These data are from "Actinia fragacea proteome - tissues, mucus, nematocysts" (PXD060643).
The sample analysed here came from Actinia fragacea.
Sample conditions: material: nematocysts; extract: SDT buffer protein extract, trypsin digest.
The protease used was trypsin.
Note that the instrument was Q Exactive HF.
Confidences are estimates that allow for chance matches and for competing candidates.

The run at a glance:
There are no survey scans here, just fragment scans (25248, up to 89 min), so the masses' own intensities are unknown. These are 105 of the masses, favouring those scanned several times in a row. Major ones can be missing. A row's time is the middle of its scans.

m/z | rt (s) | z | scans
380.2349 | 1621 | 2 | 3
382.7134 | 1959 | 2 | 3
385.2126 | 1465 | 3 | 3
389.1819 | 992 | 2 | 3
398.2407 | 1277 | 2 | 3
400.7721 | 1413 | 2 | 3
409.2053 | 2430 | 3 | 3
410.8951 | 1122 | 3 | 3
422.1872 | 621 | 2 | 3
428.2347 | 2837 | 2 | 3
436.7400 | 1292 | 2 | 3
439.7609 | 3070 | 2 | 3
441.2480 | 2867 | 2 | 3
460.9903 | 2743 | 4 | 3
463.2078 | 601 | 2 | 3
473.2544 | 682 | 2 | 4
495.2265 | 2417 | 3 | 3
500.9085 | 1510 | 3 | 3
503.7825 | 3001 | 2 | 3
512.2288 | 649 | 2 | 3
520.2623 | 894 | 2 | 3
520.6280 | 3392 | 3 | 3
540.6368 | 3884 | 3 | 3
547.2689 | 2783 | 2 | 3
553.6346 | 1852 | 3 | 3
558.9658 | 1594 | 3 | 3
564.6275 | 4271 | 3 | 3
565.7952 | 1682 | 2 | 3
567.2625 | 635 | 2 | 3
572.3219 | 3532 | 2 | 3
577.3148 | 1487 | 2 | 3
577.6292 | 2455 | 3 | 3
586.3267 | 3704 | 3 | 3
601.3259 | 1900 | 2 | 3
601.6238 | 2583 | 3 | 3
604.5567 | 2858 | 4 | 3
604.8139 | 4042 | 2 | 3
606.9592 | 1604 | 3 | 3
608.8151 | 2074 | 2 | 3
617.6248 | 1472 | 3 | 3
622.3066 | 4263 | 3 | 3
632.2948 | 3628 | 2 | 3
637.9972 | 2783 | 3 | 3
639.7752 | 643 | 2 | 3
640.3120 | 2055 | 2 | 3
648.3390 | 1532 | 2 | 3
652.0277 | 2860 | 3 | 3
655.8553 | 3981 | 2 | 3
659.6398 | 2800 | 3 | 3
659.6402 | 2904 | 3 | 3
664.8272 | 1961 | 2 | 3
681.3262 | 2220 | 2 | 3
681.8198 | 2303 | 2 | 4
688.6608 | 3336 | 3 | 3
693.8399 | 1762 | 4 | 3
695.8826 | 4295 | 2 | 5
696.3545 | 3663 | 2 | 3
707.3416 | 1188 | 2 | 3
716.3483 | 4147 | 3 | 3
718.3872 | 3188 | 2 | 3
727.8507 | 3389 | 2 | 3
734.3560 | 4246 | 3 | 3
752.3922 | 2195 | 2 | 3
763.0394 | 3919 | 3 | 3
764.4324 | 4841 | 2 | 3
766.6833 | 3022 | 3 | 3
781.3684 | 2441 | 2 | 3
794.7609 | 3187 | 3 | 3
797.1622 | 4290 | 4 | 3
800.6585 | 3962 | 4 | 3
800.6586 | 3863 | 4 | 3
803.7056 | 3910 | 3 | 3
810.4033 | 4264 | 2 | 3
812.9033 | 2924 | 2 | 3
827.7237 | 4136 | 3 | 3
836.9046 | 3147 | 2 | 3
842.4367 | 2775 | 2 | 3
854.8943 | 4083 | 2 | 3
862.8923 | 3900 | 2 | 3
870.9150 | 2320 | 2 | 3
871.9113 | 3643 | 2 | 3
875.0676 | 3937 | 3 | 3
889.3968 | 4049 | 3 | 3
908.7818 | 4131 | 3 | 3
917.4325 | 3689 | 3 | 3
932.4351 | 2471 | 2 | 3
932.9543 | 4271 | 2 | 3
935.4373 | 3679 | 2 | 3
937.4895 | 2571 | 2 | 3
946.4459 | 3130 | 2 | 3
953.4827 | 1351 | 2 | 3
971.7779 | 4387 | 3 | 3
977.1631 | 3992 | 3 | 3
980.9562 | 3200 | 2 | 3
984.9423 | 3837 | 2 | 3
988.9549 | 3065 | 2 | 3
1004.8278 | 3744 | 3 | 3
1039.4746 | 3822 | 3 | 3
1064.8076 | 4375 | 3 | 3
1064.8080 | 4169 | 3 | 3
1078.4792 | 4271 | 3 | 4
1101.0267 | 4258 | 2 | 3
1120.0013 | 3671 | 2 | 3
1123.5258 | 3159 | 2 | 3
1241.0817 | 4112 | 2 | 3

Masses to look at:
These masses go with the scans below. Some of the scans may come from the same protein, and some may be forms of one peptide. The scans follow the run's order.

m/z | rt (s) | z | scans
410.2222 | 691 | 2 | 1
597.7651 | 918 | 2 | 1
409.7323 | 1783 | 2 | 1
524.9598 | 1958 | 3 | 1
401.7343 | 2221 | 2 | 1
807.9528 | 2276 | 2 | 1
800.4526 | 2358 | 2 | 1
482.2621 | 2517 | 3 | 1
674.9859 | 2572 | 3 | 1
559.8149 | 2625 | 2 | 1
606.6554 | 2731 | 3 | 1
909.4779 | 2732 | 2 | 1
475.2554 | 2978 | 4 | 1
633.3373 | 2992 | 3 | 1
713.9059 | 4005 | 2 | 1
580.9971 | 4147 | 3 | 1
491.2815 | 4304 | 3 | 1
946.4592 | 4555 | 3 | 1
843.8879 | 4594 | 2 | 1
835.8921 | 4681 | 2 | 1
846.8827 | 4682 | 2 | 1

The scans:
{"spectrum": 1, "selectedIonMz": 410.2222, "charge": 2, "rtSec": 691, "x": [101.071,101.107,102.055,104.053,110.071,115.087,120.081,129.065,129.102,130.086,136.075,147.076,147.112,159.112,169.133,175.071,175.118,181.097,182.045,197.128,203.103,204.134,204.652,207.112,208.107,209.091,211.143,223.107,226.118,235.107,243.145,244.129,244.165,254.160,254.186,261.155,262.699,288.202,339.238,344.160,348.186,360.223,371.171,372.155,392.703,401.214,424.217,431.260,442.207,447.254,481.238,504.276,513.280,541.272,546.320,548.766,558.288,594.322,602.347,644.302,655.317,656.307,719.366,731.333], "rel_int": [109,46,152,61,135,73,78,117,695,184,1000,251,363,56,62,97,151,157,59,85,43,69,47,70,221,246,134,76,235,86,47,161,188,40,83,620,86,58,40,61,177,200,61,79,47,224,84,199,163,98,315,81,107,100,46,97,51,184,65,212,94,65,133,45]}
Suggested sequence: QPYAVNK, probability 99%
What each peak is: 136.075 (immonium Y); 129.102 (y1-H2O); 261.155 (y2); 147.112 (y1); 209.091 (b2-NH3); 226.118 (b2); 401.214 (precursor-H2O++); 208.107 (b2-H2O); 360.223 (y3); 431.260 (y4); 130.086 (y1-NH3); 594.322 (y5); 442.207 (b4-H2O); 244.129 (y2-NH3); 101.071 (a1); 541.272 (b5-H2O); 655.317 (b6-H2O); 235.107 (int YA); 372.155 (b3-NH3); 207.112 (int YA-CO); 656.307 (b6-NH3); 371.171 (b3-H2O); 243.145 (y2-H2O); 101.107 (immonium K)
Looks chimeric with: SSYGYGGK, 2+, precursor 409.69. Ions: 175.071 (b2); 204.134 (y2); 424.217 (y4); 481.238 (y5); 644.302 (y6); 731.333 (y7)

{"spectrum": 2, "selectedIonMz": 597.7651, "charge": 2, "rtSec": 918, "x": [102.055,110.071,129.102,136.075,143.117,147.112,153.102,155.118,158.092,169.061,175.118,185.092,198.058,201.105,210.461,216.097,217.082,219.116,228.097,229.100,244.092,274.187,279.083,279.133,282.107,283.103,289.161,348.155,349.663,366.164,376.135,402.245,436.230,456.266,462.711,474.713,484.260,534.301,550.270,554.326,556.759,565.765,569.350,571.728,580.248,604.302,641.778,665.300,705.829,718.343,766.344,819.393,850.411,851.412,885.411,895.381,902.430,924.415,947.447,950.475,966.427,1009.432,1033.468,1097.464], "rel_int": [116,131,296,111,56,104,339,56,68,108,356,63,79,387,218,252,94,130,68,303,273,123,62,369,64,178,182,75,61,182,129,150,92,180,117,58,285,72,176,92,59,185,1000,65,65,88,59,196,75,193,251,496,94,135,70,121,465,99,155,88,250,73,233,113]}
Suggested sequence: PMM(+15.99)TNSDLNR, probability 99%
What each peak is: 819.393 (y7); 902.430 (y8-CH4SO); 201.105 (a2); 175.118 (y1); 229.100 (b2); 966.427 (y8); 1033.468 (y9-CH4SO); 718.343 (y6); 565.765 (precursor-CH4SO++); 289.161 (y2); 402.245 (y3); 376.135 (b3); 1097.464 (y9); 604.302 (y5); 158.092 (y1-NH3); 474.713 (y8-H2O++)

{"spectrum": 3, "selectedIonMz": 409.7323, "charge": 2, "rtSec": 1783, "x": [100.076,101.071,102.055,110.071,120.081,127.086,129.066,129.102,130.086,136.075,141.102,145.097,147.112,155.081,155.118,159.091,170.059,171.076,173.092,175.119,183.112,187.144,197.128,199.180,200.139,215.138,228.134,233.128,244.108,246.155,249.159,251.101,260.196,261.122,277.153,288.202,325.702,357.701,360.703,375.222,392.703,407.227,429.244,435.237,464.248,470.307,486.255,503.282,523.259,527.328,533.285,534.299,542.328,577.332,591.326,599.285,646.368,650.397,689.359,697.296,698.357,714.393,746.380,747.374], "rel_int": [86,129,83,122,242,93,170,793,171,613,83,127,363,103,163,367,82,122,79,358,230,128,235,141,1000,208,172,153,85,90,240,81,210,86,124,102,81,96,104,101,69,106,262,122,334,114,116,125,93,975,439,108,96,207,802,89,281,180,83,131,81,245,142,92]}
Suggested sequence: NLGVM(+15.99)LR, probability 98%
What each peak is: 200.139 (a2); 527.328 (y5-CH4SO); 591.326 (y5); 175.119 (y1); 228.134 (b2); 435.237 (y3); 470.307 (y4-CH4SO); 288.202 (y2)
Looks chimeric with: AGWQDLK, 2+, precursor 409.21. Ions: 129.066 (b2); 147.112 (y1); 260.196 (y2); 375.222 (y3); 503.282 (y4); 689.359 (y5); 746.380 (y6)

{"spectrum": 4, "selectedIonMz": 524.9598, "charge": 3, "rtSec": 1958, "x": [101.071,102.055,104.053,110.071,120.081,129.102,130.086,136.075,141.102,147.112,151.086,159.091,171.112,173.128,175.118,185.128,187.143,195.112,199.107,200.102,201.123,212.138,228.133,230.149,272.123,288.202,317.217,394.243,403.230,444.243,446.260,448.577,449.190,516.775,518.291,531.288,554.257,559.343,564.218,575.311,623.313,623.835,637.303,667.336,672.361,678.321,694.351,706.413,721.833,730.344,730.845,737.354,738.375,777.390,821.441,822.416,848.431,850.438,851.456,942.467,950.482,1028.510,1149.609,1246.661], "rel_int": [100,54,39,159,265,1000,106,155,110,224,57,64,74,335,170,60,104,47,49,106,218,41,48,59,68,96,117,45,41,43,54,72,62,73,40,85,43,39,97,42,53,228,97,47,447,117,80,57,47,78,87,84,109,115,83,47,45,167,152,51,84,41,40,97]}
Suggested sequence: KTPPAKEDFLEGLK, probability 99%
What each peak is: 129.102 (y1-H2O); 672.361 (y12++); 120.081 (immonium F); 623.835 (y11++); 147.112 (y1); 317.217 (y3); 130.086 (y1-NH3); 1246.661 (y11); 950.482 (y8); 821.441 (y7); 448.577 (y12+++); 230.149 (b2); 706.413 (y6); 446.260 (y4); 102.055 (immonium E); 394.243 (int PPAK); 575.311 (y10++); 212.138 (b2-H2O); 1149.609 (y10); 559.343 (y5)

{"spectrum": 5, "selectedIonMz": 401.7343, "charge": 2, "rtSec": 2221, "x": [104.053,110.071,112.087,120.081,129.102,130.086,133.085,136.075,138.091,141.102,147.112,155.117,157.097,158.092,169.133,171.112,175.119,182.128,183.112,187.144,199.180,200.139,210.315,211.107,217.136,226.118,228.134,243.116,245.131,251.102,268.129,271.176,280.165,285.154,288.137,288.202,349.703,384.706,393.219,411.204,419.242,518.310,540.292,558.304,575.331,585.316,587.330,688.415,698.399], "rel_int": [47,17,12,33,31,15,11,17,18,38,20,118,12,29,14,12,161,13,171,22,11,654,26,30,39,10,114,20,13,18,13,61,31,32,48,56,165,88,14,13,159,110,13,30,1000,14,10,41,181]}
Relative to scan 3, the neutral mass is about 16.00 Da lighter. Recurring here: scan 3's b2, y1 and y2. Shifted by that mass: scan 3's y3 to 419.242, y5 to 575.331.
Suggested sequence: NLGVMLR, probability 99%
What each peak is: 575.331 (y5); 200.139 (a2); 175.119 (y1); 419.242 (y3); 228.134 (b2); 518.310 (y4); 271.176 (y2-NH3); 288.202 (y2); 288.137 (int GVM); 104.053 (immonium M); 688.415 (y6); 217.136 (int ML-CO); 285.154 (b3); 129.102 (int GV-CO); 558.304 (y5-NH3); 211.107 (b2-NH3); 158.092 (y1-NH3); 393.219 (precursor-NH3++); 268.129 (b3-NH3); 245.131 (int ML); 171.112 (int LG); 112.087 (immonium R-NH3); 157.097 (int GV)

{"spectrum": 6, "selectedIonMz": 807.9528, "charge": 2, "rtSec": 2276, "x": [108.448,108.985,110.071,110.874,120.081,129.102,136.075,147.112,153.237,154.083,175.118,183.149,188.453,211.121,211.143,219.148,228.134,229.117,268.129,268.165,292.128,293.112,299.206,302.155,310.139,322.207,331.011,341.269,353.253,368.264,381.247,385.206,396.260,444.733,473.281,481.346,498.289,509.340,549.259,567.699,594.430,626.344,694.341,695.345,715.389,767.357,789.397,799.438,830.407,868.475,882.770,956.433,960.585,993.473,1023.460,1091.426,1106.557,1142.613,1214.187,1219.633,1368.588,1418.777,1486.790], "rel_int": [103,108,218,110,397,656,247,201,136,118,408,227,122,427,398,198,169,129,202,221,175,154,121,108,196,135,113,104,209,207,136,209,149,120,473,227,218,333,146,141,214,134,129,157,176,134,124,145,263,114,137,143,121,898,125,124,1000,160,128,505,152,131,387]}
Suggested sequence: KGPLIIYNQDQGIR, probability 99%
What each peak is: 1106.557 (y9); 993.473 (y8); 1219.633 (y10); 473.281 (y4); 175.118 (y1); 1486.790 (y13); 509.340 (b5); 830.407 (y7); 136.075 (immonium Y); 481.346 (a5); 268.165 (int GPL); 368.264 (a4); 715.389 (y12++); 1142.613 (b10); 396.260 (b4); 799.438 (precursor-NH3++); 381.247 (int GPLI)

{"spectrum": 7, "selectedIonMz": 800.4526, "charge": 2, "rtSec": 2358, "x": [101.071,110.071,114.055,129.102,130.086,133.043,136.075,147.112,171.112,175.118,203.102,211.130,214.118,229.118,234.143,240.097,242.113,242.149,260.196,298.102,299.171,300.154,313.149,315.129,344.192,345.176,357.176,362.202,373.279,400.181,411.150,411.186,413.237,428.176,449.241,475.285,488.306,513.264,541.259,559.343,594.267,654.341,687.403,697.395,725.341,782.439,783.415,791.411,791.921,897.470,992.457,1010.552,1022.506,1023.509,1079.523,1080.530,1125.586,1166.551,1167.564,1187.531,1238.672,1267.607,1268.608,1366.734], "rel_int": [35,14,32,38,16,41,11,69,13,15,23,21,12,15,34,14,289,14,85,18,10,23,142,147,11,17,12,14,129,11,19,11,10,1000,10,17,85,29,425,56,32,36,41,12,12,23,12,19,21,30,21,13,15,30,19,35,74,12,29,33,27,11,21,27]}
Suggested sequence: not identified
Some peaks fit a peptide that may have been co-isolated: RVAQLEAEIDIQSK, 2+, precursor 800.44. Ions: 147.112 (y1); 234.143 (y2); 362.202 (y3); 475.285 (y4); 697.395 (b6); 1125.586 (b10); 1238.672 (b11); 1366.734 (b12)

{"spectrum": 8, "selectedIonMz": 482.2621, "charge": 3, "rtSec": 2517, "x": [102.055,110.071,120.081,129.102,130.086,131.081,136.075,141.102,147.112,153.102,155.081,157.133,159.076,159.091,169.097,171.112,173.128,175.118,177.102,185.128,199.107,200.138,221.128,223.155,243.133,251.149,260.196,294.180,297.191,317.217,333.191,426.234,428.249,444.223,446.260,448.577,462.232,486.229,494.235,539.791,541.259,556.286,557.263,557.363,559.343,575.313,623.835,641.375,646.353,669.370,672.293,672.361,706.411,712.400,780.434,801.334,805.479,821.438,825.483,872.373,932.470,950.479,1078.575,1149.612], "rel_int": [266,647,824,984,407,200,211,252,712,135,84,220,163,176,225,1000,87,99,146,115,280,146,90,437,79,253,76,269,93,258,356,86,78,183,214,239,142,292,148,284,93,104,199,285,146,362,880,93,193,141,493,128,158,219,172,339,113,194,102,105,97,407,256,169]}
Compared with scan 4, this peptide measures about 128.09 Da lighter. Recurring here: that scan's y6, y7, y8, y10, y10++, y11++, y12++ and y12+++.
Suggested sequence: TPPAKEDFLEGLK, probability 99%
What each peak is: 171.112 (a2); 129.102 (y1-H2O); 623.835 (y11++); 120.081 (immonium F); 147.112 (y1); 130.086 (y1-NH3); 950.479 (y8); 575.313 (y10++); 539.791 (y9++); 199.107 (b2); 102.055 (immonium E); 317.217 (y3); 1078.575 (y9); 141.102 (int PA-CO); 448.577 (y12+++); 169.097 (int PA); 446.260 (y4); 821.438 (y7); 1149.612 (y10); 706.411 (y6); 200.138 (int AK); 559.343 (y5); 672.361 (y12++); 932.470 (y8-H2O); 297.191 (int PAK); 541.259 (int PAKED); 426.234 (int PAKE); 243.133 (int LE); 428.249 (y4-H2O); 260.196 (y2)
Looks chimeric with: DRVDADEALEWK, 3+, precursor 482.90. Ions: 333.191 (y2); 462.232 (y3); 486.229 (b4); 557.263 (b5); 646.353 (y5); 672.293 (b6); 801.334 (b7); 872.373 (b8)

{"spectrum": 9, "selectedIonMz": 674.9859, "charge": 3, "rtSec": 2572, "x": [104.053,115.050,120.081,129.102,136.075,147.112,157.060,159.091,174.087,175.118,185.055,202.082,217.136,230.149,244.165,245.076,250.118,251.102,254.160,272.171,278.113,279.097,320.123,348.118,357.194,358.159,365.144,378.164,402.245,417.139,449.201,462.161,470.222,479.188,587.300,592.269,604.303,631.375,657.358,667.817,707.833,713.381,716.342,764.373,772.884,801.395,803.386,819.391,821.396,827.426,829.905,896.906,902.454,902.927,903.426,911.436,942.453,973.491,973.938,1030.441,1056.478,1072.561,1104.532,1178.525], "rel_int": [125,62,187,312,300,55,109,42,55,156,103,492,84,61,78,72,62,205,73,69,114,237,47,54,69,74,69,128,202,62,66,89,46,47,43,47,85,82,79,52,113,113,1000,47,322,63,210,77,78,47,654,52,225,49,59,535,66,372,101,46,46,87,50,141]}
Compared with scan 2, this peptide measures about 828.42 Da heavier. Shared peaks include that scan's y1, y3, y5 and y7.
Suggested sequence: NSYNLPRPMMTNSDLNR, probability 99%
What each peak is: 716.342 (y12++); 829.905 (y14++); 911.436 (y15++); 202.082 (b2); 772.884 (y13++); 136.075 (immonium Y); 251.102 (int SY); 402.245 (y3); 175.118 (y1); 1178.525 (y10); 104.053 (immonium M); 278.113 (int YN); 707.833 (y12-NH3++); 185.055 (b2-NH3); 462.161 (b4-NH3); 604.303 (y5); 821.396 (y14-NH3++); 819.391 (y7); 254.160 (int PR); 365.144 (b3); 250.118 (int YN-CO); 903.426 (y15-NH3++ iso1); 174.087 (a2); 348.118 (b3-NH3); 667.817 (y11++); 902.927 (y15-NH3++); 764.373 (y13-NH3++); 592.269 (b5); 479.188 (b4)
Looks chimeric with: DYVAVEQEELR, 2+, precursor 675.83. Ions: 279.097 (b2); 378.164 (b3); 449.201 (b4); 803.386 (y6); 902.454 (y7); 973.491 (y8); 1072.561 (y9)

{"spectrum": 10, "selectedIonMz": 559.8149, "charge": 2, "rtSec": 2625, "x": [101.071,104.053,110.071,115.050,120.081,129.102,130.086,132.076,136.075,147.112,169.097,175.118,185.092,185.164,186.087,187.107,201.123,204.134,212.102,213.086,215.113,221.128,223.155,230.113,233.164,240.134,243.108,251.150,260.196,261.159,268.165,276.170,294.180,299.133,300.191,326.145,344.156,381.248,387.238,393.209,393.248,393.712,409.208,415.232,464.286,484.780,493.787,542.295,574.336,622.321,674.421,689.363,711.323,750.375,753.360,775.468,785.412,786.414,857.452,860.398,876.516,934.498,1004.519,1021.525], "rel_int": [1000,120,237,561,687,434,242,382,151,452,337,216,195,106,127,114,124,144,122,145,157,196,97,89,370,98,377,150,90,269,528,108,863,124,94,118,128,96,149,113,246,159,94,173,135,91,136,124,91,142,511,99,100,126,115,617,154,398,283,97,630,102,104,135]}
Suggested sequence: GGQTTLPAVFK, probability 98%
What each peak is: 101.071 (immonium Q); 294.180 (y2); 120.081 (immonium F); 876.516 (y8); 775.468 (y7); 115.050 (b2); 268.165 (int PAV); 674.421 (y6); 147.112 (y1); 129.102 (y1-H2O); 243.108 (b3); 393.248 (y3); 130.086 (y1-NH3); 415.232 (int PAVF); 215.113 (a3); 493.787 (y9-H2O++); 464.286 (y4); 344.156 (b4); 326.145 (b4-H2O); 276.170 (y2-H2O); 381.248 (int LPAV)

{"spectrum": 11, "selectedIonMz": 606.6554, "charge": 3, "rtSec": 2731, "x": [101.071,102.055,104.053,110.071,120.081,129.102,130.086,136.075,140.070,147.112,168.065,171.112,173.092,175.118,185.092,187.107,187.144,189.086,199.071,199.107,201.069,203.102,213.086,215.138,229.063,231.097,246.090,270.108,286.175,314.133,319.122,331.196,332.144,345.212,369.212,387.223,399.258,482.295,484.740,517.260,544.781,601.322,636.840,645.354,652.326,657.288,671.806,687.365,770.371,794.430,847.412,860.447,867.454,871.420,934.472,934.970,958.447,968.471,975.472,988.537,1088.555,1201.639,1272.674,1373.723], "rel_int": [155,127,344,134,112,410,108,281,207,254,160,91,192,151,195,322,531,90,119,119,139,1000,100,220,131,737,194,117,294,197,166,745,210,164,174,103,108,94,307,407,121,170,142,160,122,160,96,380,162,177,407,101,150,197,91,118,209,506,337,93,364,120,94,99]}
Suggested sequence: TETITAILQSDKPGSEK, probability 99%
What each peak is: 203.102 (a2); 231.097 (b2); 187.144 (int TI-CO); 129.102 (y1-H2O); 847.412 (y8); 517.260 (y5); 687.365 (y13++); 1088.555 (y10); 975.472 (y9); 286.175 (int ITA); 147.112 (y1); 215.138 (int TI); 332.144 (b3); 958.447 (y9-NH3); 314.133 (b3-H2O); 173.092 (y3-H2O++); 794.430 (y15++); 601.322 (y11++); 645.354 (y6); 101.071 (immonium Q); 636.840 (y12++); 102.055 (immonium E); 544.781 (y10++); 1201.639 (y11); 399.258 (int ITAI); 130.086 (y1-NH3); 387.223 (int TITA); 213.086 (b2-H2O); 1373.723 (y13); 1272.674 (y12)

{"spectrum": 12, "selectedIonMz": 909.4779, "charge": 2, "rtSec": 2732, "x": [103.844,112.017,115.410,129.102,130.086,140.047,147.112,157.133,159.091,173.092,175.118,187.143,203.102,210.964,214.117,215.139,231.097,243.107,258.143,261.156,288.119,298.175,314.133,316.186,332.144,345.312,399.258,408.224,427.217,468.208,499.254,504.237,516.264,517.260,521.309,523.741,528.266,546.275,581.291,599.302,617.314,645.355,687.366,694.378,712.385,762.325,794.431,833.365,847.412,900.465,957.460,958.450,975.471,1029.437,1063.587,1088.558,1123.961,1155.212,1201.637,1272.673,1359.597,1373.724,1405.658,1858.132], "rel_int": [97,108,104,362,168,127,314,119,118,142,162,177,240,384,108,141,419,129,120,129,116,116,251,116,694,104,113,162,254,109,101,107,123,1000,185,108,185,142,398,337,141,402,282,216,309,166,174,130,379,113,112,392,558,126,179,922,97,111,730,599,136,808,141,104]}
Same neutral mass as scan 11, in a different charge state and at about the same time. Shared peaks include scan 11's y8, y9, y10, y11, y12, y13, y13++ and y15++.
Suggested sequence: TETITAILQSDKPGSEK, probability 99%
What each peak is: 517.260 (y5); 1088.558 (y10); 1373.724 (y13); 1201.637 (y11); 332.144 (b3); 1272.673 (y12); 975.471 (y9); 231.097 (b2); 645.355 (y6); 958.450 (y9-NH3); 847.412 (y8); 129.102 (y1-H2O); 599.302 (b6-H2O); 147.112 (y1); 712.385 (b7-H2O); 687.366 (y13++); 427.217 (b4-H2O); 314.133 (b3-H2O); 203.102 (a2); 528.266 (b5-H2O); 187.143 (int TI-CO); 794.431 (y15++); 130.086 (y1-NH3); 173.092 (int TA); 546.275 (b5); 215.139 (int TI); 617.314 (b6); 258.143 (y2-H2O); 316.186 (int TIT); 298.175 (int TIT-H2O); 399.258 (int ITAI); 900.465 (precursor-H2O++); 957.460 (y9-H2O); 499.254 (y5-H2O)

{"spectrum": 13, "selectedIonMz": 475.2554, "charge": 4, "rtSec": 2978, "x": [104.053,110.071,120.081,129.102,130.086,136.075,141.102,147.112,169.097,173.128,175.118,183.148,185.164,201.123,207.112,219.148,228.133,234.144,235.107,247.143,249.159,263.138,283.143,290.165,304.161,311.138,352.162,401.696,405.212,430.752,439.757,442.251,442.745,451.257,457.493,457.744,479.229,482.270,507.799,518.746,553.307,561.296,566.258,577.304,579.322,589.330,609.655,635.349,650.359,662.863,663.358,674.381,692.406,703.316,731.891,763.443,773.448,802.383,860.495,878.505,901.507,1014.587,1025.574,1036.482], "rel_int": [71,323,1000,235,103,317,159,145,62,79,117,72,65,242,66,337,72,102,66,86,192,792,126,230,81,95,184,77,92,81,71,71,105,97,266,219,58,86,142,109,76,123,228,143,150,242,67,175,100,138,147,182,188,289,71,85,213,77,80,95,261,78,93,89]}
Suggested sequence: APIRPD(+14.02)VVSFVHSNMSK, probability 55%; else APIR(+14.02)PDVVSFVHSNMSK, probability 25%
Same sequence; the site is what is uncertain.
What each peak is for the leading candidate: 120.081 (immonium F); 110.071 (immonium H); 703.316 (y6); 457.493 (y16++++); 129.102 (y1-H2O); 566.258 (y5); 457.744 (y16++++ iso1); 692.406 (int PIRPD(+14.02)V); 352.162 (y6++); 141.102 (a2); 147.112 (y1); 577.304 (y15+++); 518.746 (y9++); 130.086 (y1-NH3); 234.144 (y2); 1036.482 (y9); 482.270 (int RPD(+14.02)V); 763.443 (b7); 401.696 (y7++); 802.383 (y7); 104.053 (immonium M); 609.655 (y16+++); 235.107 (y6+++); 169.097 (b2); 479.229 (y4)

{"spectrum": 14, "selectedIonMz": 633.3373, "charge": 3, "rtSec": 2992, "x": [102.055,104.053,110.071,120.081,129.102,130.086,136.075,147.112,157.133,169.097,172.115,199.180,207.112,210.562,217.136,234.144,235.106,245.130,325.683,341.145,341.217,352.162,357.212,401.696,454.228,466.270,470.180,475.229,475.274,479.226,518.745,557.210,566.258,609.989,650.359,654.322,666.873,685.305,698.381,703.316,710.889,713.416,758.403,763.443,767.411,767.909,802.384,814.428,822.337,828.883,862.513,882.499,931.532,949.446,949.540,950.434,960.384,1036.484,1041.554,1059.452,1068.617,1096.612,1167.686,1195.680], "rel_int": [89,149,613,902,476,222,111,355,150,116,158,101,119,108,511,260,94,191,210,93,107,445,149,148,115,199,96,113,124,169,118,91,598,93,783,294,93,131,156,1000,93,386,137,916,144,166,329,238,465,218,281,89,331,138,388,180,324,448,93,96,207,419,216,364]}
Suggested sequence: no peptide assigned

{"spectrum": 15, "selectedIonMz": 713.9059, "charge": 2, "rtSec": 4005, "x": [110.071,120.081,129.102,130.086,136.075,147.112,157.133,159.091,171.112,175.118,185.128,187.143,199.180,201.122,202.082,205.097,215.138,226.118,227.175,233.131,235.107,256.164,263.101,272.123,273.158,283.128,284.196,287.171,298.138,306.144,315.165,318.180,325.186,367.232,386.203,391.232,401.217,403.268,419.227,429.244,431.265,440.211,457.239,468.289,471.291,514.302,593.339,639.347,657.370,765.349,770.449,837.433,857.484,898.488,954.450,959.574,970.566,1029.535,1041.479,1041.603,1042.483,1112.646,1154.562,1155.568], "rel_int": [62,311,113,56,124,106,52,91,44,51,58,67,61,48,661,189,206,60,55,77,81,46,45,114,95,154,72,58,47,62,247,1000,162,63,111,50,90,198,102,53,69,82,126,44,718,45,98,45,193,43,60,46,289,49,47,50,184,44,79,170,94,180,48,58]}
Suggested sequence: SNIAAISLWPGAVK, probability 99%
What each peak is: 471.291 (y5); 202.082 (b2); 857.484 (y8); 315.165 (b3); 657.370 (y6); 970.566 (y9); 1112.646 (y11); 1041.603 (y10); 325.186 (int PGAV); 457.239 (b5); 129.102 (y1-H2O); 386.203 (b4); 147.112 (y1); 159.091 (immonium W); 440.211 (b5-NH3); 226.118 (int PGA); 185.128 (int IA); 287.171 (a3); 130.086 (y1-NH3); 429.244 (y8++); 157.133 (int IA-CO); 201.122 (int IS); 298.138 (b3-NH3); 256.164 (int IAA); 639.347 (b7-H2O); 171.112 (int AV)
Looks chimeric with: DGVISFEEFTGPK, 2+, precursor 713.35. Ions: 272.123 (b3); 954.450 (y8); 1041.479 (y9); 1154.562 (y10)

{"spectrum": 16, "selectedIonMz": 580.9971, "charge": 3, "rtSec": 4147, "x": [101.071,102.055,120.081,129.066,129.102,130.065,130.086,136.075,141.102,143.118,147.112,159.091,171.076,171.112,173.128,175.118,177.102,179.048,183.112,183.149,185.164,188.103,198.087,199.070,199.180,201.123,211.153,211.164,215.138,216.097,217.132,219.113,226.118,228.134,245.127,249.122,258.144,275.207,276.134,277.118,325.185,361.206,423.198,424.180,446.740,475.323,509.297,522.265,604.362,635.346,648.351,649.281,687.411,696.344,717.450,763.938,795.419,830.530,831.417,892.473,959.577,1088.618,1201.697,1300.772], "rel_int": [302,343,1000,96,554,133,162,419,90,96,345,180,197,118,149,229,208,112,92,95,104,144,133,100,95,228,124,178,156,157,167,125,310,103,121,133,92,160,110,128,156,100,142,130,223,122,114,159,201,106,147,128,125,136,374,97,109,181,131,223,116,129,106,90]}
Suggested sequence: QSPQVLEEILETVKK, probability 99%
What each peak is: 129.102 (y1-H2O); 717.450 (y6); 147.112 (y1); 102.055 (immonium E); 101.071 (a1); 604.362 (y5); 830.530 (y7); 130.086 (y1-NH3); 275.207 (y2); 522.265 (b5-H2O); 216.097 (b2); 325.185 (int PQV); 188.103 (a2); 423.198 (b4-H2O); 198.087 (b2-H2O); 424.180 (b4-NH3); 1088.618 (y9); 475.323 (y4); 959.577 (y8); 509.297 (y13+++); 1201.697 (y10); 635.346 (b6-H2O); 199.070 (b2-NH3); 1300.772 (y11)

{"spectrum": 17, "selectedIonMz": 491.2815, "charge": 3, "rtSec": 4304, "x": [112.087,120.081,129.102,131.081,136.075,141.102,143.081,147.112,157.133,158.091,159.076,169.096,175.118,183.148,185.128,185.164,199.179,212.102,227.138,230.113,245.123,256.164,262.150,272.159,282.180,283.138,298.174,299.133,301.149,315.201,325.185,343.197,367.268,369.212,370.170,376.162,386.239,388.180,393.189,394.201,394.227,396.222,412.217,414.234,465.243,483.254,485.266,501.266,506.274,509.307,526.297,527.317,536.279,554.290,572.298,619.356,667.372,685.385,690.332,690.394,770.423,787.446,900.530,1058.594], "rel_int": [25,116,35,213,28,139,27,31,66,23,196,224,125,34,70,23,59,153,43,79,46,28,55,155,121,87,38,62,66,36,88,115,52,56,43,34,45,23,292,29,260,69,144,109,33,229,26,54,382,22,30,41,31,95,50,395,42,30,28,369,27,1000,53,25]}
Suggested sequence: SALAASALPALIMSR, probability 99%
What each peak is: 787.446 (y7); 619.356 (y5); 506.274 (y4); 690.394 (y6); 393.189 (y3); 394.227 (y7++); 483.254 (b6-H2O); 169.096 (int PA); 131.081 (a2); 159.076 (b2); 272.159 (b3); 212.102 (int AAS-H2O); 141.102 (int PA-CO); 175.118 (y1); 282.180 (int ALP); 343.197 (b4); 414.234 (b5); 554.290 (b7-H2O); 325.185 (b4-H2O); 230.113 (int AAS); 185.128 (int AL); 396.222 (b5-H2O); 157.133 (int AL-CO); 301.149 (int AASA); 369.212 (int SALP); 262.150 (y2); 501.266 (b6); 900.530 (y8); 572.298 (b7); 245.123 (y2-NH3); 386.239 (a5); 667.372 (b8-H2O); 315.201 (a4); 376.162 (y3-NH3); 685.385 (b8); 256.164 (int ALA); 770.423 (y7-NH3); 143.081 (int AA); 112.087 (immonium R-NH3); 1058.594 (y10); 158.091 (y1-NH3)

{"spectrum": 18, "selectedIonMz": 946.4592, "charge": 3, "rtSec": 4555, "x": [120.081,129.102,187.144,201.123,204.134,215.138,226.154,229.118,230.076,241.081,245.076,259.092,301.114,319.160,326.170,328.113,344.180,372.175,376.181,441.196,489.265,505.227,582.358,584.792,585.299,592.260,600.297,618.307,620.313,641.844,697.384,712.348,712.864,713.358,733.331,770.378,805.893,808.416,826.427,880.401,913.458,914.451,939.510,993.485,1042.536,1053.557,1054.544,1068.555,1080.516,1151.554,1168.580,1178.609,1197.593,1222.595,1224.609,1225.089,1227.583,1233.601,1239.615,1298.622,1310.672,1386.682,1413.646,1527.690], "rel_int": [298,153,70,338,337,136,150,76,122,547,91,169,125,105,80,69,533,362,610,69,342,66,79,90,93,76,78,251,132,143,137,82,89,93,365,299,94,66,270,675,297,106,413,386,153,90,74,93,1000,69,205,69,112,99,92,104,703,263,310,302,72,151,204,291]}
Suggested sequence: (+42.01)-TDIPKDKLDEINDAFSLFDEIGDGK, probability 99%
What each peak is: 1080.516 (y10); 1227.583 (y11); 880.401 (y8); 376.181 (y4); 241.081 (b2-H2O); 344.180 (a3); 993.485 (y9); 733.331 (y7); 372.175 (b3); 489.265 (y5); 201.123 (int SL); 204.134 (y2); 1298.622 (y12); 770.378 (b13++); 120.081 (immonium F); 1527.690 (y14); 1233.601 (y22++); 618.307 (y6); 1413.646 (y13); 259.092 (b2); 129.102 (y1-H2O); 226.154 (int PK); 697.384 (int PKDKLD); 301.114 (int NDA); 230.076 (int ND); 1197.593 (b10); 319.160 (y3); 1225.089 (y22-NH3++); 1222.595 (b21-H2O++); 805.893 (b14++); 1068.555 (b9); 245.076 (int DE); 712.864 (b12++); 712.348 (b6); 326.170 (int DIP); 582.358 (int PKDKL); 600.297 (y6-H2O); 229.118 (int DI); 1310.672 (b11); 505.227 (int LFDE)

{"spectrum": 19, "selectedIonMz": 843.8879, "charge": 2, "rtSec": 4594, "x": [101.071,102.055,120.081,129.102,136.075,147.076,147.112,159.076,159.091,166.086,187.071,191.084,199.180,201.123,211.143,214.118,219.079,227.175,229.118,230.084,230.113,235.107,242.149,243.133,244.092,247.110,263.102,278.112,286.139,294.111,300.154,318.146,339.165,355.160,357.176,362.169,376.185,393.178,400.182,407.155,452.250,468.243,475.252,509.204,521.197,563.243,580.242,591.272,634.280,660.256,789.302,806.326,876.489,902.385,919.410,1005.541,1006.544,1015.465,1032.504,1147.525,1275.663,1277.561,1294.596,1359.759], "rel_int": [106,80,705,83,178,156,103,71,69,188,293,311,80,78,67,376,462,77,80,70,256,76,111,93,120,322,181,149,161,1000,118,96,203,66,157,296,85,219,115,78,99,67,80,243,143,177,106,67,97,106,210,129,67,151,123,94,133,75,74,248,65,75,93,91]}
Suggested sequence: GEVNYNELIDFVM(+15.99)AG, probability 99%
What each peak is: 294.111 (y3); 120.081 (immonium F); 219.079 (int M(+15.99)A); 214.118 (int VN); 247.110 (int VM(+15.99)); 191.084 (int M(+15.99)A-CO); 362.169 (int DFV); 187.071 (b2); 230.113 (y3-CH4SO); 1147.525 (b10); 509.204 (int DFVM(+15.99)); 393.178 (y4); 789.302 (b7-NH3); 339.165 (int NEL-H2O); 263.102 (int DF); 136.075 (immonium Y); 563.243 (b5); 286.139 (b3); 357.176 (int NEL); 147.076 (y2); 902.385 (b8-NH3); 278.112 (int NY); 521.197 (int NYNE); 806.326 (b7); 919.410 (b8); 244.092 (int NE); 400.182 (b4); 660.256 (b6-NH3); 318.146 (int VM(+15.99)A); 1294.596 (b11); 243.133 (int EL); 376.185 (int IDF); 229.118 (int EV); 199.180 (int LI-CO); 475.252 (int IDFV); 102.055 (immonium E); 201.123 (int EV-CO); 407.155 (int YNE); 227.175 (int LI); 235.107 (int DF-CO); 1015.465 (b9-NH3); 1277.561 (b11-NH3); 1032.504 (b9); 159.076 (a2); 591.272 (y6-CH4SO)

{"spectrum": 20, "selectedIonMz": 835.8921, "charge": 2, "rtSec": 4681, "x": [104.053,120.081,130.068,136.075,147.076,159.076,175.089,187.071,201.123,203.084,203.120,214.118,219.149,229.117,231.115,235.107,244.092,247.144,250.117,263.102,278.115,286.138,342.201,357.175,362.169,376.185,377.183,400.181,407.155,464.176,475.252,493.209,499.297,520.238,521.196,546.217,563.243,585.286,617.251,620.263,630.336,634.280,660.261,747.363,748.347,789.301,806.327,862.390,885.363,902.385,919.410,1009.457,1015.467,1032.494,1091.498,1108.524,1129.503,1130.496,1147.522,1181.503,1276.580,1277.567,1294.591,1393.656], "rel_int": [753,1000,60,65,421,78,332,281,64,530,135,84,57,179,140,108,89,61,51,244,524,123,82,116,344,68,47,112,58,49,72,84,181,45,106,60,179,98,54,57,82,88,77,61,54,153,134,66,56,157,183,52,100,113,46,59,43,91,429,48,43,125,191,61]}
Against scan 19, the neutral mass is about 15.99 Da lighter. The peaks in common include that scan's b4, b5, b7, b8, b9, b10, b11 and y2. Moved by the same mass: that scan's y3 to 278.115, y4 to 377.183.
Suggested sequence: GEVNYNELIDFVMAG, probability 99%
What each peak is: 120.081 (immonium F); 104.053 (immonium M); 203.084 (int MA); 278.115 (y3); 1147.522 (b10); 147.076 (y2); 362.169 (int DFV); 175.089 (int MA-CO); 187.071 (b2); 263.102 (int DF); 1294.591 (b11); 919.410 (b8); 563.243 (b5); 229.117 (int EV); 902.385 (b8-NH3); 789.301 (b7-NH3); 231.115 (int VM); 203.120 (int VM-CO); 806.327 (b7); 1277.567 (b11-NH3); 286.138 (b3); 357.175 (int NEL); 1032.494 (b9); 400.181 (b4); 235.107 (int DF-CO); 521.196 (int NYNE); 1015.467 (b9-NH3); 1130.496 (b10-NH3); 244.092 (int NE); 493.209 (int DFVM); 214.118 (int VN); 342.201 (int LID); 159.076 (a2); 660.261 (b6-NH3); 475.252 (int IDFV); 376.185 (int IDF); 136.075 (immonium Y); 201.123 (int EV-CO); 1393.656 (b12); 247.144 (int FV); 546.217 (b5-NH3); 1108.524 (y10); 407.155 (int YNE); 219.149 (int FV-CO); 377.183 (y4); 1091.498 (y10-NH3); 520.238 (int YNEL); 1129.503 (b10-H2O); 1276.580 (b11-H2O)

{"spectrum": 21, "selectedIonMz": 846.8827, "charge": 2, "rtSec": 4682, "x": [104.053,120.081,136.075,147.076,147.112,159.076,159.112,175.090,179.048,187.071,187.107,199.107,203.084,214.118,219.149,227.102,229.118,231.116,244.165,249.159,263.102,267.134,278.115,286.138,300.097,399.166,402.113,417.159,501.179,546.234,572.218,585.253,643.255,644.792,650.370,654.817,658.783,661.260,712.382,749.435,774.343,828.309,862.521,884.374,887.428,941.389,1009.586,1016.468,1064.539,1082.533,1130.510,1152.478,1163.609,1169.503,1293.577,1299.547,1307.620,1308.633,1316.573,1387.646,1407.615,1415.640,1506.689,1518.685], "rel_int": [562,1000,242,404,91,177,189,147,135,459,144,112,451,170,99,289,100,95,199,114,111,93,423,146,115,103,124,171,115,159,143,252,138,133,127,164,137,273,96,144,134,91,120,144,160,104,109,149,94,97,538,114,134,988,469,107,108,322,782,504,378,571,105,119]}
Relative to scan 20, this peptide measures about 21.98 Da heavier. The peaks in common include scan 20's b2, b3, y2 and y3. Moved by the same mass: that scan's b10 to 1169.503, b11 to 1316.573, b12 to 1415.640, y10 to 1130.510.
Suggested sequence: GEVNYNELIDFVMAG and a sodium ion in place of a proton (+21.982 Da), position not fixed by the fragments, probability 90%
What each peak is: 120.081 (immonium F); 1169.503 (b10); 1316.573 (b11); 1415.640 (b12); 104.053 (immonium M); 1130.510 (y10); 1387.646 (a12); 1293.577 (y11); 187.071 (b2); 203.084 (int MA); 278.115 (y3); 147.076 (y2); 1407.615 (y12); 661.260 (y6); 136.075 (immonium Y); 159.076 (a2); 214.118 (int VN); 887.428 (y8); 1016.468 (y9); 175.090 (int MA-CO); 286.138 (b3); 643.255 (y6-H2O); 774.343 (y7); 1152.478 (b10-NH3); 1299.547 (b11-NH3); 1506.689 (y13); 229.118 (int EV); 231.116 (int VM)

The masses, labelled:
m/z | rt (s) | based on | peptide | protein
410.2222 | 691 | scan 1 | QPYAVNK | 60S ribosomal protein L4-like (A0A6P8IGA8)
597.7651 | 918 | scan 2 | PMM(+15.99)TNSDLNR | 60S ribosomal protein L4-like (A0A6P8IGA8)
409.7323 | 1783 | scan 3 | NLGVM(+15.99)LR | 60S ribosomal protein L4-like (A0A6P8IGA8)
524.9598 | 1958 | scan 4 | KTPPAKEDFLEGLK | Myosin-2 essential light chain-like (A0A6P8J4P7)
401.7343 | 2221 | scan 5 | NLGVMLR | 60S ribosomal protein L4-like (A0A6P8IGA8)
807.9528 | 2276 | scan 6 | KGPLIIYNQDQGIR | 60S ribosomal protein L4-like (A0A6P8IGA8)
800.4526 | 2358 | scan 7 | unassigned | -
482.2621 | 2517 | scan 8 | TPPAKEDFLEGLK | Myosin-2 essential light chain-like (A0A6P8J4P7)
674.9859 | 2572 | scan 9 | NSYNLPRPMMTNSDLNR | 60S ribosomal protein L4-like (A0A6P8IGA8)
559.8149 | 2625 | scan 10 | GGQTTLPAVFK | 60S ribosomal protein L4-like (A0A6P8IGA8)
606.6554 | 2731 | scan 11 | TETITAILQSDKPGSEK | Dehydrogenase/reductase SDR family member 1-like (A0A6P8IZ65)
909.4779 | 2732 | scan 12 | TETITAILQSDKPGSEK | Dehydrogenase/reductase SDR family member 1-like (A0A6P8IZ65)
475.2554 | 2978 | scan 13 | APIRPD(+14.02)VVSFVHSNMSK (uncertain) | 60S ribosomal protein L4-like (A0A6P8IGA8), if the peptide is right
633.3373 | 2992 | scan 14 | unassigned | -
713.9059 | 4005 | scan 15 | SNIAAISLWPGAVK | Dehydrogenase/reductase SDR family member 1-like (A0A6P8IZ65)
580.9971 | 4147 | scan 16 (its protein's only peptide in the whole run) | QSPQVLEEILETVKK | Serine/threonine kinase-like domain-containing protein STKLD1 (A0A6P8I0I4) (rests on one peptide)
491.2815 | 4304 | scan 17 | SALAASALPALIMSR | 60S ribosomal protein L4-like (A0A6P8IGA8)
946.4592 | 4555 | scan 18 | (+42.01)-TDIPKDKLDEINDAFSLFDEIGDGK | Myosin-2 essential light chain-like (A0A6P8J4P7)
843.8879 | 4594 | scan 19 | GEVNYNELIDFVM(+15.99)AG | Myosin-2 essential light chain-like (A0A6P8J4P7)
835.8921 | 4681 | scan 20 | GEVNYNELIDFVMAG | Myosin-2 essential light chain-like (A0A6P8J4P7)
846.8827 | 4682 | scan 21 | GEVNYNELIDFVMAG with a sodium ion in place of a proton (+21.982 Da) (unlocalised) | Myosin-2 essential light chain-like (A0A6P8J4P7)

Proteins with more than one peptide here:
- Scans 1, 2, 3, 5, 6, 9, 10 and 17: 7 peptides of 60S ribosomal protein L4-like (LOC116300912, A0A6P8IGA8, Actinia tenebrosa). These scans cover residues 17-27, 48-54, 124-138, 203-216, 273-289 and 319-325 of its 359 residues. Scan 13 may belong here too.
- Scans 4, 8, 18, 19, 20 and 21: 4 peptides of Myosin-2 essential light chain-like (LOC116306524, A0A6P8J4P7, Actinia tenebrosa). These scans cover residues 2-26, 76-89 and 134-148 of its 148 residues.
- Scans 11, 12 and 15: 2 peptides of Dehydrogenase/reductase SDR family member 1-like (LOC116306536, A0A6P8IZ65, Actinia tenebrosa). These scans cover residues 187-217 of its 317 residues.